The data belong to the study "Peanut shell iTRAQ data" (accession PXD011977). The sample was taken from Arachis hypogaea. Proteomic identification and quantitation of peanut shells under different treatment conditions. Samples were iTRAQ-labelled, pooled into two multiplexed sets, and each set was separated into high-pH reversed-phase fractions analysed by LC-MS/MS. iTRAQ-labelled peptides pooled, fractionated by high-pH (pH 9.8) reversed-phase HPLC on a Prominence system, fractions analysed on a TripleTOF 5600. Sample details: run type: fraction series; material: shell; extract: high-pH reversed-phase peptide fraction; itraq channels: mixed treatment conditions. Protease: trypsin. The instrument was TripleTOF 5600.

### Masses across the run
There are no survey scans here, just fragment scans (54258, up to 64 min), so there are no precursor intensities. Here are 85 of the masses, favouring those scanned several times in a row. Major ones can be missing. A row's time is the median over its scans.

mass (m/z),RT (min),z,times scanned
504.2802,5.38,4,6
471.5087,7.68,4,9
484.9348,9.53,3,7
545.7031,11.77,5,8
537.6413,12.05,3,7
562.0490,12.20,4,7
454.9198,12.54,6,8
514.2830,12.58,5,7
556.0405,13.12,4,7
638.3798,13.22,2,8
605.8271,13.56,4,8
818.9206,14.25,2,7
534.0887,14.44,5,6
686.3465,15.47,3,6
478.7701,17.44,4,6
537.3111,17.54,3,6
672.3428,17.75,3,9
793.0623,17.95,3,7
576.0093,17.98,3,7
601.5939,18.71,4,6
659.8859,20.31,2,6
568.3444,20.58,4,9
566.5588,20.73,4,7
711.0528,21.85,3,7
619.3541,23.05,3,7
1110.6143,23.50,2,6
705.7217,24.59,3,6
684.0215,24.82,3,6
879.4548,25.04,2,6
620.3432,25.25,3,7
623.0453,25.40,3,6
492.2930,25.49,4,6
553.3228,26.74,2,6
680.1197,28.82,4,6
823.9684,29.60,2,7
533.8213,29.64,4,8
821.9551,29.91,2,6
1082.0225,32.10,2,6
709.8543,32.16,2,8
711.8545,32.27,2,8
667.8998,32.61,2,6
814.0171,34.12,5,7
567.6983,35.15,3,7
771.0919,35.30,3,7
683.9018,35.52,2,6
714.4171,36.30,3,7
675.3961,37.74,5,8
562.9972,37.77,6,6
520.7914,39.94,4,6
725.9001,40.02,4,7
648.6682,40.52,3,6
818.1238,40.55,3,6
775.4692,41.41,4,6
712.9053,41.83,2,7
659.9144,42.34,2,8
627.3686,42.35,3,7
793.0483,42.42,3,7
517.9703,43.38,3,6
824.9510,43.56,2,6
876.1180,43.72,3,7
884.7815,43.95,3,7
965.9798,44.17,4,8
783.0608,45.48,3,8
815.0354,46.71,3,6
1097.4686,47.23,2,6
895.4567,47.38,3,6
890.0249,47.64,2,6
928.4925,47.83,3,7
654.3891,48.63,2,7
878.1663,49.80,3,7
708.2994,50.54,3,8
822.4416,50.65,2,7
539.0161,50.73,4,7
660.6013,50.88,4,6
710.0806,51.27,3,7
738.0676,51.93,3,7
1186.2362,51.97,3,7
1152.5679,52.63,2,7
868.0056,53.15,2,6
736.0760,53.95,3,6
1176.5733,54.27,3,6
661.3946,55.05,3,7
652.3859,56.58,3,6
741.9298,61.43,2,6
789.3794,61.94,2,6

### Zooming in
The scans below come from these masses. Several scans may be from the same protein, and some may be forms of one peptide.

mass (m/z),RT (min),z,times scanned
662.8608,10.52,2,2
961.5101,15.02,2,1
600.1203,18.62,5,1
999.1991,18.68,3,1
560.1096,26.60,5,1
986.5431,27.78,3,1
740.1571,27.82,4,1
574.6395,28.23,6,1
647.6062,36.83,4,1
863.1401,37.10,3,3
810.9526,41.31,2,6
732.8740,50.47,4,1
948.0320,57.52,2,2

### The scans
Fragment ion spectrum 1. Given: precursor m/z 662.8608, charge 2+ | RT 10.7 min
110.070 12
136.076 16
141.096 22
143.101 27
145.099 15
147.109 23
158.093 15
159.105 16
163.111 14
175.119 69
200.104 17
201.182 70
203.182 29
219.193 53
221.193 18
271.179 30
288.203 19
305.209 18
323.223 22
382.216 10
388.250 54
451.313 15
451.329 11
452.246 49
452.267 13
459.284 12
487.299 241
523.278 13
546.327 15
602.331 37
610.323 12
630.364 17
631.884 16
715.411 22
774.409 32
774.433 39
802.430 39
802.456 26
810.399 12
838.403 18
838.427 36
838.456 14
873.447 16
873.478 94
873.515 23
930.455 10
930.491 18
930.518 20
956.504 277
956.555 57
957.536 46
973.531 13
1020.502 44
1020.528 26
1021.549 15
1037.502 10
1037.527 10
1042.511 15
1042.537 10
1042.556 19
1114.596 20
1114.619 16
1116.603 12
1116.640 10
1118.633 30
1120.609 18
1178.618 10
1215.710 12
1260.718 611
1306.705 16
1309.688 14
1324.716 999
Likeliest peptide: [iTRAQ8plex]-M[Oxidation]ASIDAQLR - very strong
Ions assigned:
158.093 y1-NH3
175.119 y1
271.179 y2-NH3
288.203 y2
452.246 b1
459.284 b2-CH4SO
487.299 y4
523.278 b2
602.331 y5
610.323 b3
715.411 y6
774.433 b5-CH4SO
838.427 b5
873.478 y8
973.531 b7-CH4SO
1020.502 b7-NH3
1037.527 b7
1324.716 prec

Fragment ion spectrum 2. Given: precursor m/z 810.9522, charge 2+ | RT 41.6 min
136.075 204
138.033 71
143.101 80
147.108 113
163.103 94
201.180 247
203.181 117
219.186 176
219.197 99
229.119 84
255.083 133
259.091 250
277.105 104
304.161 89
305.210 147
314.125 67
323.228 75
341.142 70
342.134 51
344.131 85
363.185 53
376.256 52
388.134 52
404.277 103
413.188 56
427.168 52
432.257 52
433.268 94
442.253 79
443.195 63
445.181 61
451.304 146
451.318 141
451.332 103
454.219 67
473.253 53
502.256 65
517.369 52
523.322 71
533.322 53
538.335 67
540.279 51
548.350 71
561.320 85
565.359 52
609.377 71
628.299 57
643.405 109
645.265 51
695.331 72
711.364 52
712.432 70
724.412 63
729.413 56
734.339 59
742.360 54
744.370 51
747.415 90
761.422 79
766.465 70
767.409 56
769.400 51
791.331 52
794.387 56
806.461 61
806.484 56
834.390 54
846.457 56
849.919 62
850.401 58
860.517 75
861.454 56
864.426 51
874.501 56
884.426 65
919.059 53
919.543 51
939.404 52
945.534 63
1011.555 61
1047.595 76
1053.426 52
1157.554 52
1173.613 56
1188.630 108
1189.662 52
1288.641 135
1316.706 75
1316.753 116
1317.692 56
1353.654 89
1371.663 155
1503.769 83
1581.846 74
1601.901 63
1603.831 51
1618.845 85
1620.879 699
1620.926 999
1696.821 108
Likeliest peptide: [iTRAQ8plex]-QQWLLSELSGR - strong
Ions assigned:
432.257 y4
433.268 b1
561.320 b2
729.413 b3-H2O
747.415 b3
761.422 y7
874.501 y8
1188.630 y10
1189.662 b7

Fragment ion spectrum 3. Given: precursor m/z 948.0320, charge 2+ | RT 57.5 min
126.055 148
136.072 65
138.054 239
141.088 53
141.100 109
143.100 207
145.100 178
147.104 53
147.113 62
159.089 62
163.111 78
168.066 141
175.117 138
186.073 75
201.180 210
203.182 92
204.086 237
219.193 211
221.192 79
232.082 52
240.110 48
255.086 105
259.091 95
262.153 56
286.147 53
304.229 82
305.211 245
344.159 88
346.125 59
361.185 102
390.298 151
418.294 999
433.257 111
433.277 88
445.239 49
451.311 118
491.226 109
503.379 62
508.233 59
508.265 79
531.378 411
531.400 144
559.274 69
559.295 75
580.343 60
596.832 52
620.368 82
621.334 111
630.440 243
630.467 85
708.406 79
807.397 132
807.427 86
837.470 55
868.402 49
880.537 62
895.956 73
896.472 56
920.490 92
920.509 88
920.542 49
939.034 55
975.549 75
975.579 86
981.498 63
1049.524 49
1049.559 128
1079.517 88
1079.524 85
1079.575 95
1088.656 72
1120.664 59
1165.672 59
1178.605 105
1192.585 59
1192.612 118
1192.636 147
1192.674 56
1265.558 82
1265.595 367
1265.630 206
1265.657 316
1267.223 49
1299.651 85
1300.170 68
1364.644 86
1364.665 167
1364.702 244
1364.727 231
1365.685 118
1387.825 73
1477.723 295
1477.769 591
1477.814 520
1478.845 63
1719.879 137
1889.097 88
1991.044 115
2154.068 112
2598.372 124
Likeliest peptide: [iTRAQ8plex]-LLVSEELWLFGER - very strong
Ions assigned:
159.089 immonium W
175.117 y1
286.147 y2-H2O
344.159 y3-NH3
346.125 int(SEE)
361.185 y3
390.298 a1
418.294 b1
491.226 y4-NH3
503.379 a2
531.378 b2
621.334 y5
630.440 b3
807.427 y6
920.490 y7
939.034 prec-H2O^2
975.579 b6
1049.559 y8
1088.656 b7
1178.605 y9
1265.630 y10
1364.702 y11
1387.825 b9
1477.769 y12

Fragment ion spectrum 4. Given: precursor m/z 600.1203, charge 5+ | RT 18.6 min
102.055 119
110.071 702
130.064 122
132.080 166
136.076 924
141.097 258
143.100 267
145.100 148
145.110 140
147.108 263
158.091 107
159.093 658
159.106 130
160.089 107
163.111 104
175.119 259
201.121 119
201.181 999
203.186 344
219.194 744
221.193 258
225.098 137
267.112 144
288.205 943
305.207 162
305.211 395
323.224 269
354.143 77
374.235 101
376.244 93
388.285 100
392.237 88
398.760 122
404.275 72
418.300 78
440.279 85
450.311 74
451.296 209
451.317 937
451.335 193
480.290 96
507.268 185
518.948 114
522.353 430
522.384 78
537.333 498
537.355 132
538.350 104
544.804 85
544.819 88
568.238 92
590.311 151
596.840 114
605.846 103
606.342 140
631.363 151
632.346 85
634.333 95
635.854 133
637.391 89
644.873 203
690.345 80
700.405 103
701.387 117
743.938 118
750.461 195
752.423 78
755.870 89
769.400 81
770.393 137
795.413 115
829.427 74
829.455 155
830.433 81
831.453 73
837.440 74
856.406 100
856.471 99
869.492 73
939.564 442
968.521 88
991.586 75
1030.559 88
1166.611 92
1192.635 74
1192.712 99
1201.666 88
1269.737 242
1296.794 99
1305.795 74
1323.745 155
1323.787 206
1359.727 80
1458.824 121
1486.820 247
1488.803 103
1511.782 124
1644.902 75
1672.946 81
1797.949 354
Likeliest peptide: [iTRAQ8plex]-SDK[iTRAQ8plex]PSSLYWVETQDGGDAK[iTRAQ8plex] selected as M+1 - strong or [iTRAQ8plex]-SDK[iTRAQ8plex]PSSLYWVETQ[Deamidated]DGGDAK[iTRAQ8plex] - very weak
Either deamidation, or the instrument picked a heavier isotope.
Ions assigned (first sequence):
102.055 immonium E
136.076 immonium Y
159.093 immonium W
305.211 cleaved tag
451.317 y1
507.268 b2
522.353 y2
596.840 b6-H2O^2
605.846 b6^2
606.342 b6^2 M+1
637.391 y3
830.433 y17^3
939.564 b3
1323.787 b7
1486.820 b8
1672.946 b9

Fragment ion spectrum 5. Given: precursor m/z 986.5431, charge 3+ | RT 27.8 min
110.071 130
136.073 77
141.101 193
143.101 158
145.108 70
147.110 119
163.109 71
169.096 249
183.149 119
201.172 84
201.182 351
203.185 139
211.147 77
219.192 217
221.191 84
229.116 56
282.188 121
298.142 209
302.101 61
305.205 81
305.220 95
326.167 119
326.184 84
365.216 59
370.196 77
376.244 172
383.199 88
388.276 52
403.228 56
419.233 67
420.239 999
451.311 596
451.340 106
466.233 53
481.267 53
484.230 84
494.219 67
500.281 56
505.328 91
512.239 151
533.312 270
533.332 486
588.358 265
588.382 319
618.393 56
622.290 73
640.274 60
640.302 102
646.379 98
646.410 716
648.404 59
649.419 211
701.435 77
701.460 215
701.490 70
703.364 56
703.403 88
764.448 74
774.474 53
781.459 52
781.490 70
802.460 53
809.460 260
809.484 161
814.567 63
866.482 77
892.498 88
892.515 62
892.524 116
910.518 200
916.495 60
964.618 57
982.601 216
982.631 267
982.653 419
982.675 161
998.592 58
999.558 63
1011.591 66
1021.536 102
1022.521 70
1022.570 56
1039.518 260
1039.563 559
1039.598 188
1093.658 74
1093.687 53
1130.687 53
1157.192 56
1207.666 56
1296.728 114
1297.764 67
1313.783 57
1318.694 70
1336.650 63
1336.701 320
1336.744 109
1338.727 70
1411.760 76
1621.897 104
Likeliest peptide: [iTRAQ8plex]-DIIYTEPAEPLDGEQPAILHK[iTRAQ8plex] - very strong
Ions assigned:
110.071 immonium H
136.073 immonium Y
141.101 int(PA-CO)
169.096 int(PA)
229.116 int(LD)
420.239 b1
451.311 y1
505.328 a2
512.239 int(PLDGE)
533.332 b2
588.382 y2
646.410 b3
701.460 y3
802.460 y12-H2O^2
809.460 b4
892.515 b5-H2O
910.518 b5
982.631 y6
1021.536 b6-H2O
1039.563 b6
1093.658 y7-NH3
1207.666 b8
1318.694 b9-H2O
1336.701 b9
1411.760 y10
1621.897 y12

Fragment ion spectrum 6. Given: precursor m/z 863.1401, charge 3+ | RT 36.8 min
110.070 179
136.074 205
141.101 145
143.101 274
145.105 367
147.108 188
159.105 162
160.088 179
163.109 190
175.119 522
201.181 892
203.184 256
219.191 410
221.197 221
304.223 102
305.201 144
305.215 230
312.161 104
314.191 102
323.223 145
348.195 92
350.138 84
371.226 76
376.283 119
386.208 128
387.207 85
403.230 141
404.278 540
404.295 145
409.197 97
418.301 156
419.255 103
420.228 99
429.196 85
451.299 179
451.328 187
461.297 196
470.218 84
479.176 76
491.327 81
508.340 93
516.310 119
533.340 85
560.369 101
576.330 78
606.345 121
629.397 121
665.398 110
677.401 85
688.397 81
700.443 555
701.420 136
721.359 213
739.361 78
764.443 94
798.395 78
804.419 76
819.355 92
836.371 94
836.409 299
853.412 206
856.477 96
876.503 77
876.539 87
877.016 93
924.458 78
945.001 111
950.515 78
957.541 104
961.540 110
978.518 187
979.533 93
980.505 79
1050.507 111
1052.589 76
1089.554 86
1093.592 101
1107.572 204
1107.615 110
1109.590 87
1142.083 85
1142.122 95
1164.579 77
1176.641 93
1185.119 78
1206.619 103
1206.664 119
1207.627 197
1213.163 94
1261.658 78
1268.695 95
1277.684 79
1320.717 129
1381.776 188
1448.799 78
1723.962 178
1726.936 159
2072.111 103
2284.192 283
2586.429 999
Likeliest peptide: [iTRAQ8plex]-VSDDDK[iTRAQ8plex]LVEYDALLLDR - very strong
Ions assigned:
136.074 immonium Y
175.119 y1
305.215 cleaved tag
376.283 a1
386.208 y3-NH3
403.230 y3
404.278 b1
479.176 int(EYDA)
516.310 y4
606.345 b3
629.397 y5
700.443 y6
721.359 b4
836.409 b5
876.503 y12^2
978.518 y8
1089.554 y9-H2O
1107.572 y9
1206.619 y10
1268.695 b6
1381.776 b7
2072.111 b13

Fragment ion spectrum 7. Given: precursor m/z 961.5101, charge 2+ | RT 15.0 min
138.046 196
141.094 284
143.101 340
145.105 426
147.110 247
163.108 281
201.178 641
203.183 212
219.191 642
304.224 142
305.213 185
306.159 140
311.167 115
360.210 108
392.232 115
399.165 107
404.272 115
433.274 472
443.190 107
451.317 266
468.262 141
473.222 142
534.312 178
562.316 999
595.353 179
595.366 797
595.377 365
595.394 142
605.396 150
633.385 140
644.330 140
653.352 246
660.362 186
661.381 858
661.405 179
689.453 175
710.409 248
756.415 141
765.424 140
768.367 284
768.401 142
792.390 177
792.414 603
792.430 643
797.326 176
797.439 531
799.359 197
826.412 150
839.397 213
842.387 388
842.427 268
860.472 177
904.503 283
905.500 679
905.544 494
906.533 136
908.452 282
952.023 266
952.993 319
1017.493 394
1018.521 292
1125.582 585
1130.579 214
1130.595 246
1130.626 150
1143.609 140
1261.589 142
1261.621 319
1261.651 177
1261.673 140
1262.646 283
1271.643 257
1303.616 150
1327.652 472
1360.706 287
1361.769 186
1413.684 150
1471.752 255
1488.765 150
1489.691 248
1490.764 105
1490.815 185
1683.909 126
Likeliest peptide: [iTRAQ8plex]-QEVMIGYSDSGK[iTRAQ8plex] - very strong
Ions assigned:
305.213 cleaved tag
433.274 b1
451.317 y1
534.312 a2
562.316 b2
595.377 y3
633.385 a3
661.381 b3
710.409 y4
792.430 b4
797.439 y5
905.500 b5
952.993 prec-NH3^2
1125.582 b7
1130.595 y8
1261.651 y9
1327.652 b9
1360.706 y10
1471.752 y11-H2O

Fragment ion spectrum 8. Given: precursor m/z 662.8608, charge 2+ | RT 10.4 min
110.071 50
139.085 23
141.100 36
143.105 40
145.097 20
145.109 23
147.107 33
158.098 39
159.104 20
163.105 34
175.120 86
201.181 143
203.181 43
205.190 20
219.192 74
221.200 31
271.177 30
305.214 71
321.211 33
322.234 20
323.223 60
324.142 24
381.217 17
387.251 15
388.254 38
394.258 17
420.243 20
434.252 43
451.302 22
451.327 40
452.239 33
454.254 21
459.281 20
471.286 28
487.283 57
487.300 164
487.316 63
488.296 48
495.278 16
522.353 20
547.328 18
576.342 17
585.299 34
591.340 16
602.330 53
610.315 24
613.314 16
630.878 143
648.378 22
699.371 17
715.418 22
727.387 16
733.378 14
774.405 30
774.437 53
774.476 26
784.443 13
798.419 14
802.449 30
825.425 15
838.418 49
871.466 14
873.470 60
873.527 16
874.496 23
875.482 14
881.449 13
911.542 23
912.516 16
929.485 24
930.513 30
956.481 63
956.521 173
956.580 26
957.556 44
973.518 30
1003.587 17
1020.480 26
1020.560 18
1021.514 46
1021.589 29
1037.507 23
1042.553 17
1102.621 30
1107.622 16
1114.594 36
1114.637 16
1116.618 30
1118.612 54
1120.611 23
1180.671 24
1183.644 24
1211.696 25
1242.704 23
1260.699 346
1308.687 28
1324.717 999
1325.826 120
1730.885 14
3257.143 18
The same precursor as scan 1 and at about the same time. The peaks in common include scan 1's b3, b5, b7, y1, y4, y5, y6 and y8.
Likeliest peptide: [iTRAQ8plex]-M[Oxidation]ASIDAQLR - strong
Ions assigned:
175.120 y1
271.177 y2-NH3
305.214 cleaved tag
452.239 b1
487.300 y4
585.299 y5-NH3
602.330 y5
610.315 b3
715.418 y6
784.443 y7-H2O
802.449 y7
838.418 b5
873.470 y8
1020.480 b7-NH3
1037.507 b7
1324.717 prec

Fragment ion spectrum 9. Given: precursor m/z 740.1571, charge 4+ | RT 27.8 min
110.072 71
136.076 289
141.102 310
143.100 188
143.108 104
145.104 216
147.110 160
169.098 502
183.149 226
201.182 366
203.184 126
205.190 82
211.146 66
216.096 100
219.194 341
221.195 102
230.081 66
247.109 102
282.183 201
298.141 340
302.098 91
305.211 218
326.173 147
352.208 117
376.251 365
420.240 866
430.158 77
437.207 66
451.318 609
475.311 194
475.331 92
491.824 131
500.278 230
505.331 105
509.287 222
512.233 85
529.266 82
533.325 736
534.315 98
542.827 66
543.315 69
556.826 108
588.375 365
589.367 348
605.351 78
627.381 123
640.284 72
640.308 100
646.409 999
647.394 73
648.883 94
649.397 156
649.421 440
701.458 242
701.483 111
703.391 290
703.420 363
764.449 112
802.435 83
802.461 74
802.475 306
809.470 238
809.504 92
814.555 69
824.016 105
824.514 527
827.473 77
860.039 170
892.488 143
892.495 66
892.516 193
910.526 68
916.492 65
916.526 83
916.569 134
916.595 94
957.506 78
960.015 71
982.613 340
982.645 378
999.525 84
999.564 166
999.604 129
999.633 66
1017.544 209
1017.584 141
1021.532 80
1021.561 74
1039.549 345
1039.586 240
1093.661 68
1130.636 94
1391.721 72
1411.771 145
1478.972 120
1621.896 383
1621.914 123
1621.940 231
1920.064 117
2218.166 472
The same neutral mass as scan 5, at another charge and at about the same time. Shared peaks include scan 5's b5, b6, y1, y2, y3, y6, y10 and y12.
Likeliest peptide: [iTRAQ8plex]-DIIYTEPAEPLDGEQPAILHK[iTRAQ8plex] - very strong
Ions assigned:
110.072 immonium H
136.076 immonium Y
282.183 int(PAI)
298.141 int(EPA)
302.098 int(DGE)
305.211 cleaved tag
326.173 int(PLD)
420.240 b1
430.158 int(DGEQ)
451.318 y1
491.824 y6^2
505.331 a2
512.233 int(PLDGE)
533.325 b2
588.375 y2
646.409 b3
648.883 y9^2
701.458 y3
802.461 y12-H2O^2
809.470 b4
814.555 y4
892.516 b5-H2O
910.526 b5
960.015 y15^2
982.645 y6
1021.561 b6-H2O
1039.549 b6
1093.661 y7-NH3
1411.771 y10
1621.914 y12

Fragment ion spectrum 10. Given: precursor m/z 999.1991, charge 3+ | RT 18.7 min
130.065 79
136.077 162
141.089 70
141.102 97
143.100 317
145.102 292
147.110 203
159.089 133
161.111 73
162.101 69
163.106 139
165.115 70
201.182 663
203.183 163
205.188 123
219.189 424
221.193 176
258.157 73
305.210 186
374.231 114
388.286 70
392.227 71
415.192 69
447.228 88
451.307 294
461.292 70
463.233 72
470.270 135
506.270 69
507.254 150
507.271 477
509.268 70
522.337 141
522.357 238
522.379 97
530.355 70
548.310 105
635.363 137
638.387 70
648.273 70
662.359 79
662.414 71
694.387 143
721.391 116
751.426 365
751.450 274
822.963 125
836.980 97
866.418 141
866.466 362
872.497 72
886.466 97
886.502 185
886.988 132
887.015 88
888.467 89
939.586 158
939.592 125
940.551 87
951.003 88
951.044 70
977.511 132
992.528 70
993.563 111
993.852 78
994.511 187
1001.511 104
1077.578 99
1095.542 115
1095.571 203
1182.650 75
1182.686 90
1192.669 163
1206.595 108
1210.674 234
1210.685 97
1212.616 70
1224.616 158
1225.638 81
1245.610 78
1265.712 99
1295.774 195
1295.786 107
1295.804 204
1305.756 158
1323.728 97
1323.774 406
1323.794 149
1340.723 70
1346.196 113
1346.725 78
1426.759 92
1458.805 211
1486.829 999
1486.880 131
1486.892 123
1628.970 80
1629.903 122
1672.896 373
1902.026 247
Likeliest peptide: [iTRAQ8plex]-SDK[iTRAQ8plex]PSSLYWVETQDGGDAK[iTRAQ8plex] - very strong
Ions assigned:
136.077 immonium Y
159.089 immonium W
461.292 b3-H2O^2
463.233 int(LYW)
507.271 b2
522.357 y2
751.426 y5
866.466 y6
886.502 b10^2
939.586 b3
951.003 b11^2
992.528 b12-H2O^2
994.511 y7
1095.571 y8
1192.669 b6-H2O
1206.595 y9-H2O
1210.685 b6
1224.616 y9
1295.774 a7
1305.756 b7-H2O
1323.774 b7
1486.829 b8
1672.896 b9

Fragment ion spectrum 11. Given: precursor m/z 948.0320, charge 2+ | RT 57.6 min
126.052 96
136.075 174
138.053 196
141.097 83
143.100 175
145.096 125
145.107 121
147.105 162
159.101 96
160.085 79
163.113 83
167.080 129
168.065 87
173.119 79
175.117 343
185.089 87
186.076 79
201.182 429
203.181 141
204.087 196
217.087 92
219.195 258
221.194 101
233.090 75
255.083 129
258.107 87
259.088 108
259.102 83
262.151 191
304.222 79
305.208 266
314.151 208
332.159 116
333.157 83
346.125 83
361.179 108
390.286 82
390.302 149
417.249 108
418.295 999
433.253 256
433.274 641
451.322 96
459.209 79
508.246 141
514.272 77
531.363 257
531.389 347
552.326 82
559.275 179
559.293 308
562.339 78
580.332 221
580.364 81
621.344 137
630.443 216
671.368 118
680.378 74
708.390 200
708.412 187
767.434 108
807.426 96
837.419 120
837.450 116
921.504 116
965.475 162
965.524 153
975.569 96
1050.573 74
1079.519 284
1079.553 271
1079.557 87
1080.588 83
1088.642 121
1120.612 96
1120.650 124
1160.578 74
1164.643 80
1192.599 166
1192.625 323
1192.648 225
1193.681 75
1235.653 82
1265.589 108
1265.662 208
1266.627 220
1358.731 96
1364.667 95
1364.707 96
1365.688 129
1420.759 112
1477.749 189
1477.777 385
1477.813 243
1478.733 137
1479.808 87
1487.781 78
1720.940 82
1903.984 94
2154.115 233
The same precursor as scan 3 and at about the same time. Shared peaks include scan 3's b3, b6, b7, y1, y3, y5, y6 and y12.
Likeliest peptide: [iTRAQ8plex]-LLVSEELWLFGER - very strong
Ions assigned:
175.117 y1
346.125 int(SEE)
361.179 y3
390.302 a1
418.295 b1
459.209 int(SEEL)
508.246 y4
531.389 b2
621.344 y5
630.443 b3
807.426 y6
975.569 b6
1088.642 b7
1160.578 y9-H2O
1265.589 y10
1364.667 y11
1477.777 y12
1720.940 b12

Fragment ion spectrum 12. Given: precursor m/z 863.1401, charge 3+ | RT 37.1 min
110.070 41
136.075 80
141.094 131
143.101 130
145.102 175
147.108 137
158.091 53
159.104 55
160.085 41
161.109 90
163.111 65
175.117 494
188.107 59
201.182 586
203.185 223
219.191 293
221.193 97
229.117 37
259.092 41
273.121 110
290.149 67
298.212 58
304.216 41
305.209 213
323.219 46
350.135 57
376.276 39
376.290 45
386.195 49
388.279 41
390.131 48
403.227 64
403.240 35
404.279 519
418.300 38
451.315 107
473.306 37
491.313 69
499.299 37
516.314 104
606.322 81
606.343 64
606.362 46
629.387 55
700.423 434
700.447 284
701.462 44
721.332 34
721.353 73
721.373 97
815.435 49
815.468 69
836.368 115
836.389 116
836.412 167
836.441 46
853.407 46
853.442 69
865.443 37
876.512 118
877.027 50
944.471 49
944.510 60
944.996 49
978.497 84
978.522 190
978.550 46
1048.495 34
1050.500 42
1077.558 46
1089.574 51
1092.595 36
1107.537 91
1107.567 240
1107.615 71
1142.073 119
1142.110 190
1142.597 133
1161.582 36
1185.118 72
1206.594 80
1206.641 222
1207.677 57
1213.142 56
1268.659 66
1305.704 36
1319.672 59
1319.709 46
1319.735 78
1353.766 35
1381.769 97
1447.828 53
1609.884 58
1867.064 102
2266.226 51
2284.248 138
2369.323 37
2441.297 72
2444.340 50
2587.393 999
The same precursor as scan 6 and at about the same time. Shared peaks include scan 6's y3, y4, y5, y6, y8, y9, y10 and y12^2.
Likeliest peptide: [iTRAQ8plex]-VSDDDK[iTRAQ8plex]LVEYDALLLDR - very strong
Ions assigned:
136.075 immonium Y
158.091 y1-NH3
175.117 y1
273.121 y2-NH3
290.149 y2
298.212 int(ALL)
350.135 int(YDA)
376.290 a1
403.227 y3
404.279 b1
473.306 b2-H2O
491.313 b2
516.314 y4
606.343 b3
629.387 y5
700.447 y6
721.373 b4
815.468 y7
836.389 b5
876.512 y12^2
944.510 b11^2
978.522 y8
1089.574 y9-H2O
1107.567 y9
1206.641 y10
1319.709 y11
1381.769 b7
1609.884 b9
1867.064 y13
2587.393 prec

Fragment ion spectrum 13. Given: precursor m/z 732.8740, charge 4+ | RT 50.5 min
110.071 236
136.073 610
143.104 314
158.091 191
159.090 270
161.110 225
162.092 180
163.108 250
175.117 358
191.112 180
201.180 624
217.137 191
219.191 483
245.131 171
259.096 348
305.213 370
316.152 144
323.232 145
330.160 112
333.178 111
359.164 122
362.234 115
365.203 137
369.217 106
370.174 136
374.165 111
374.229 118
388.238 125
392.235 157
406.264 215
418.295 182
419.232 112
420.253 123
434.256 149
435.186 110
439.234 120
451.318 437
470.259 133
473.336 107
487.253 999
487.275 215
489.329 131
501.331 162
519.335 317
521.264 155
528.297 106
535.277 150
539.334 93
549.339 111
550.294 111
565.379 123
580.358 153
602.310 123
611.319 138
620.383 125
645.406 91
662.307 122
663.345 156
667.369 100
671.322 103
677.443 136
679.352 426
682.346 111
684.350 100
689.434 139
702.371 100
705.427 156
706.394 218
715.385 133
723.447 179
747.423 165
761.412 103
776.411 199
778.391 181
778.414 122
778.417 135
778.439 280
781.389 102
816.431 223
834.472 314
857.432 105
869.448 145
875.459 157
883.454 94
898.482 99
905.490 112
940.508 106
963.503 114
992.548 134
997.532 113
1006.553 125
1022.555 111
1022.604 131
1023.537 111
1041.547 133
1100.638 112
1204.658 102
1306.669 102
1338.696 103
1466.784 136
Likeliest peptide: [iTRAQ8plex]-TLWEATNTYVEMSPFMSANK[iTRAQ8plex] - strong
Ions assigned:
136.073 immonium Y
159.090 immonium W
305.213 cleaved tag
406.264 b1
419.232 y5-NH3^2
451.318 y1
501.331 b2-H2O
519.335 b2
705.427 b3
706.394 y4-NH3
834.472 b4
905.490 b5
1006.553 b6

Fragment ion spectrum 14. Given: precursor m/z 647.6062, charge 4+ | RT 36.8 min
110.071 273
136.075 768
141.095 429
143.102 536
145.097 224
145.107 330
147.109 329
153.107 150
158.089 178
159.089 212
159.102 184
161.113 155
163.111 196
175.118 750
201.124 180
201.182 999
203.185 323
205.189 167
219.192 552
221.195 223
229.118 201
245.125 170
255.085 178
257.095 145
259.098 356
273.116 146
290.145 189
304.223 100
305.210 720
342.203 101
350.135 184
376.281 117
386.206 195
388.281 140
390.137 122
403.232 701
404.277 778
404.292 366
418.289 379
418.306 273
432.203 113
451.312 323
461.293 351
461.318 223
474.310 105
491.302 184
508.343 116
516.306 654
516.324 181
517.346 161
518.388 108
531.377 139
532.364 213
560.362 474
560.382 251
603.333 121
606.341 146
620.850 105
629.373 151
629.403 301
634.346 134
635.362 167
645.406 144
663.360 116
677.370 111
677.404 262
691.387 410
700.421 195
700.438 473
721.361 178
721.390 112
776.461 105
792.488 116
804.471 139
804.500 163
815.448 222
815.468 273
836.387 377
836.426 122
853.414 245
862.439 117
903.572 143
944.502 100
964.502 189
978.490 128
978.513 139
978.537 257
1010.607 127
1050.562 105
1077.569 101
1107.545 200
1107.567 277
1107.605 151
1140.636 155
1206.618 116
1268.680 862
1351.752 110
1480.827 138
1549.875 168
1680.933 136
Same neutral mass as scan 6, in a different charge state and at about the same time. Recurring here: that scan's y1, y3, y4, y5, y6, y8, y9 and y10.
Likeliest peptide: [iTRAQ8plex]-VSDDDK[iTRAQ8plex]LVEYDALLLDR - very strong
Ions assigned:
136.075 immonium Y
175.118 y1
273.116 y2-NH3
290.145 y2
305.210 cleaved tag
342.203 y6-NH3^2
350.135 int(YDA)
376.281 a1
386.206 y3-NH3
403.232 y3
404.277 b1
516.306 y4
606.341 b3
629.403 y5
663.360 int(DDK[iTRAQ8plex])
691.387 b7^2
700.438 y6
721.361 b4
815.468 y7
836.387 b5
944.502 b11^2
978.537 y8
1107.567 y9
1140.636 b15-H2O^2
1206.618 y10
1268.680 b6
1480.827 b8

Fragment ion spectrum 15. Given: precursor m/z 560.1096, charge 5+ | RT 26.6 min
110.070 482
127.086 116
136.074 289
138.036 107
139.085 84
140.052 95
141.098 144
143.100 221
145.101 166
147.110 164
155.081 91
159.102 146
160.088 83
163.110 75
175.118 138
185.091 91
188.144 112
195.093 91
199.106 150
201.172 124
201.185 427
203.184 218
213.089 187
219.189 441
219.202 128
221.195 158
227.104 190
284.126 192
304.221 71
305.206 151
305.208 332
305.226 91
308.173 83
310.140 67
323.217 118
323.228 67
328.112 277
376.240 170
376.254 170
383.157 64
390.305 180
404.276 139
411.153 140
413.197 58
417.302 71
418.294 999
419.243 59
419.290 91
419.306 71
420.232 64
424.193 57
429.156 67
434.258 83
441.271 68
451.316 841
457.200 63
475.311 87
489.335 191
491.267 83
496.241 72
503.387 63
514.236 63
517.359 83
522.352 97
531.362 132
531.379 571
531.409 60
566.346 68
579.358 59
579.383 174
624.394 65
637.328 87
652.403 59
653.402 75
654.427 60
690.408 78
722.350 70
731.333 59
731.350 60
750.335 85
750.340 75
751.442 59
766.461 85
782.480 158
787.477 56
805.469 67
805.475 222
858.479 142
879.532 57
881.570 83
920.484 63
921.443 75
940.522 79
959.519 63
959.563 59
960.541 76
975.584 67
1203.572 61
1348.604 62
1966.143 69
Likeliest peptide: [iTRAQ8plex]-ILPDDTLGPETEVHGLPEGAK[iTRAQ8plex] - strong
Ions assigned:
110.070 immonium H
328.112 int(PDD)
390.305 a1
418.294 b1
451.316 y1
503.387 a2
522.352 y2
531.379 b2
579.383 y3
690.408 y4-H2O
805.475 y5
858.479 b5
959.519 b6
975.584 y7

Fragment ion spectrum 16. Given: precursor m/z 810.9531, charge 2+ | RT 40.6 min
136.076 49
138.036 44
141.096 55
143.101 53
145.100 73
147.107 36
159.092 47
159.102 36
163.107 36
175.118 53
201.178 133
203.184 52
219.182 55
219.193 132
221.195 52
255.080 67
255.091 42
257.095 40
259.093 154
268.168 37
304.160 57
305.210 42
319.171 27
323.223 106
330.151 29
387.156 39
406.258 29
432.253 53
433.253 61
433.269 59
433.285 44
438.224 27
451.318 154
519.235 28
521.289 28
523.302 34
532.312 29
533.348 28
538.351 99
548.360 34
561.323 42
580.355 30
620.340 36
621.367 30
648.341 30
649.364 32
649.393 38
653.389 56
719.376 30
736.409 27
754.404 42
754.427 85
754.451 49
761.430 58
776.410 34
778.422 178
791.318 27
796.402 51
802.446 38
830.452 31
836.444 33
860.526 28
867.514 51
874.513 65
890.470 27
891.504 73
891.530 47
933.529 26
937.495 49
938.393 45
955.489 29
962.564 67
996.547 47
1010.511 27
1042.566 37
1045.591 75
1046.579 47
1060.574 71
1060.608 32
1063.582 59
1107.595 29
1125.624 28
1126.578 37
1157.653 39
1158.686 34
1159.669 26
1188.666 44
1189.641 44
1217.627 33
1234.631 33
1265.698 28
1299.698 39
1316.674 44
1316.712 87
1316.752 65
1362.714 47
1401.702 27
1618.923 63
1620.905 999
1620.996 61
Same precursor as scan 2. The peaks in common include scan 2's b1, b2, b7, y4 and y8.
Likeliest peptide: [iTRAQ8plex]-QQWLLSELSGR - strong
Ions assigned:
159.092 immonium W
175.118 y1
305.210 cleaved tag
319.171 y3
432.253 y4
433.269 b1
561.323 b2
648.341 y6
802.446 prec-NH3^2
874.513 y8
1042.566 y9-H2O
1060.574 y9
1060.608 b6
1189.641 b7
1620.905 prec

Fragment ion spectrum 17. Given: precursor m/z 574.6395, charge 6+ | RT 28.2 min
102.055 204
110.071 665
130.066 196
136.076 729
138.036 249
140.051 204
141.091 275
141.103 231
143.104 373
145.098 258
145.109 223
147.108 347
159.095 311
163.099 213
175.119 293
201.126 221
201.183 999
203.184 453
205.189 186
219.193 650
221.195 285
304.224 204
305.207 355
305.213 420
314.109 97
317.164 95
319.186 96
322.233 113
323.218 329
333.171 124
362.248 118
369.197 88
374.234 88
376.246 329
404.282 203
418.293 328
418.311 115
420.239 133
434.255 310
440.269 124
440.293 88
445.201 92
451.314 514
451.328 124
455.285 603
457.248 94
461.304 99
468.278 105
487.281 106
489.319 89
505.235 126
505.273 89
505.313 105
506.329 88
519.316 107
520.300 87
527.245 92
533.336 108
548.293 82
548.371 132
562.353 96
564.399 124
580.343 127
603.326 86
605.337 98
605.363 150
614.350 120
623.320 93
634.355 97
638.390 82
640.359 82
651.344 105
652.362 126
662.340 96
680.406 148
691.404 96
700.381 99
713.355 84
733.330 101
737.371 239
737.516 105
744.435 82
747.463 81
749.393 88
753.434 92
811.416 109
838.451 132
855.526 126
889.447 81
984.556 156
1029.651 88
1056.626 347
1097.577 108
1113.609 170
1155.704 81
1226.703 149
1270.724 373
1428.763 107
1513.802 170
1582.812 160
Likeliest peptide: [iTRAQ8plex]-K[iTRAQ8plex]GDFVDENSAITESDLEETFK[iTRAQ8plex]R - very strong
Ions assigned:
102.055 immonium E
175.119 y1
305.213 cleaved tag
455.285 b3^2
520.300 b4-NH3^2
605.337 y7-NH3^2
700.381 b7^2
737.516 b1
855.526 y4
1056.626 b4
1113.609 y6
1155.704 b5
1226.703 y7
1270.724 b6
1428.763 y9
1513.802 b8
1582.812 b9-H2O

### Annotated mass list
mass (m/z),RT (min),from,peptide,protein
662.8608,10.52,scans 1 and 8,[iTRAQ8plex]-M[Oxidation]ASIDAQLR,phosphoenolpyruvate carboxylase (A0A445DZI7)
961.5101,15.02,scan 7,[iTRAQ8plex]-QEVMIGYSDSGK[iTRAQ8plex],phosphoenolpyruvate carboxylase (A0A445DZI7)
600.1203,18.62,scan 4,[iTRAQ8plex]-SDK[iTRAQ8plex]PSSLYWVETQDGGDAK[iTRAQ8plex] selected as M+1,"Probable glutamyl endopeptidase, chloroplastic (A0A445CMP0)"
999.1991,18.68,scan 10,[iTRAQ8plex]-SDK[iTRAQ8plex]PSSLYWVETQDGGDAK[iTRAQ8plex],"Probable glutamyl endopeptidase, chloroplastic (A0A445CMP0)"
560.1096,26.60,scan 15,[iTRAQ8plex]-ILPDDTLGPETEVHGLPEGAK[iTRAQ8plex],"Probable glutamyl endopeptidase, chloroplastic (A0A445CMP0)"
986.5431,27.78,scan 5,[iTRAQ8plex]-DIIYTEPAEPLDGEQPAILHK[iTRAQ8plex],"Probable glutamyl endopeptidase, chloroplastic (A0A445CMP0)"
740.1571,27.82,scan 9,[iTRAQ8plex]-DIIYTEPAEPLDGEQPAILHK[iTRAQ8plex],"Probable glutamyl endopeptidase, chloroplastic (A0A445CMP0)"
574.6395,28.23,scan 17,[iTRAQ8plex]-K[iTRAQ8plex]GDFVDENSAITESDLEETFK[iTRAQ8plex]R,phosphoenolpyruvate carboxylase (A0A445DZI7)
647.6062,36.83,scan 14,[iTRAQ8plex]-VSDDDK[iTRAQ8plex]LVEYDALLLDR,phosphoenolpyruvate carboxylase (A0A445DZI7)
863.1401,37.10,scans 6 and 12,[iTRAQ8plex]-VSDDDK[iTRAQ8plex]LVEYDALLLDR,phosphoenolpyruvate carboxylase (A0A445DZI7)
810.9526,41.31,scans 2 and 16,[iTRAQ8plex]-QQWLLSELSGR,phosphoenolpyruvate carboxylase (A0A445DZI7)
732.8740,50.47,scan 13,[iTRAQ8plex]-TLWEATNTYVEMSPFMSANK[iTRAQ8plex],"Probable glutamyl endopeptidase, chloroplastic (A0A445CMP0)"
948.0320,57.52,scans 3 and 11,[iTRAQ8plex]-LLVSEELWLFGER,phosphoenolpyruvate carboxylase (A0A445DZI7)

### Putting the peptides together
- Scans 1, 2, 3, 6, 7, 8, 11, 12, 14, 16 and 17: 6 peptides of phosphoenolpyruvate carboxylase (Ahy_A03g015094, A0A445DZI7). These scans cover residues 9-17, 24-40, 124-145, 482-492, 590-601 and 842-854 of its 966 residues.
- Scans 4, 5, 9, 10, 13 and 15: 4 peptides of Probable glutamyl endopeptidase, chloroplastic (Ahy_A06g027117, A0A445CMP0). These scans cover residues 232-252, 470-488, 495-515 and 871-890 of its 1085 residues.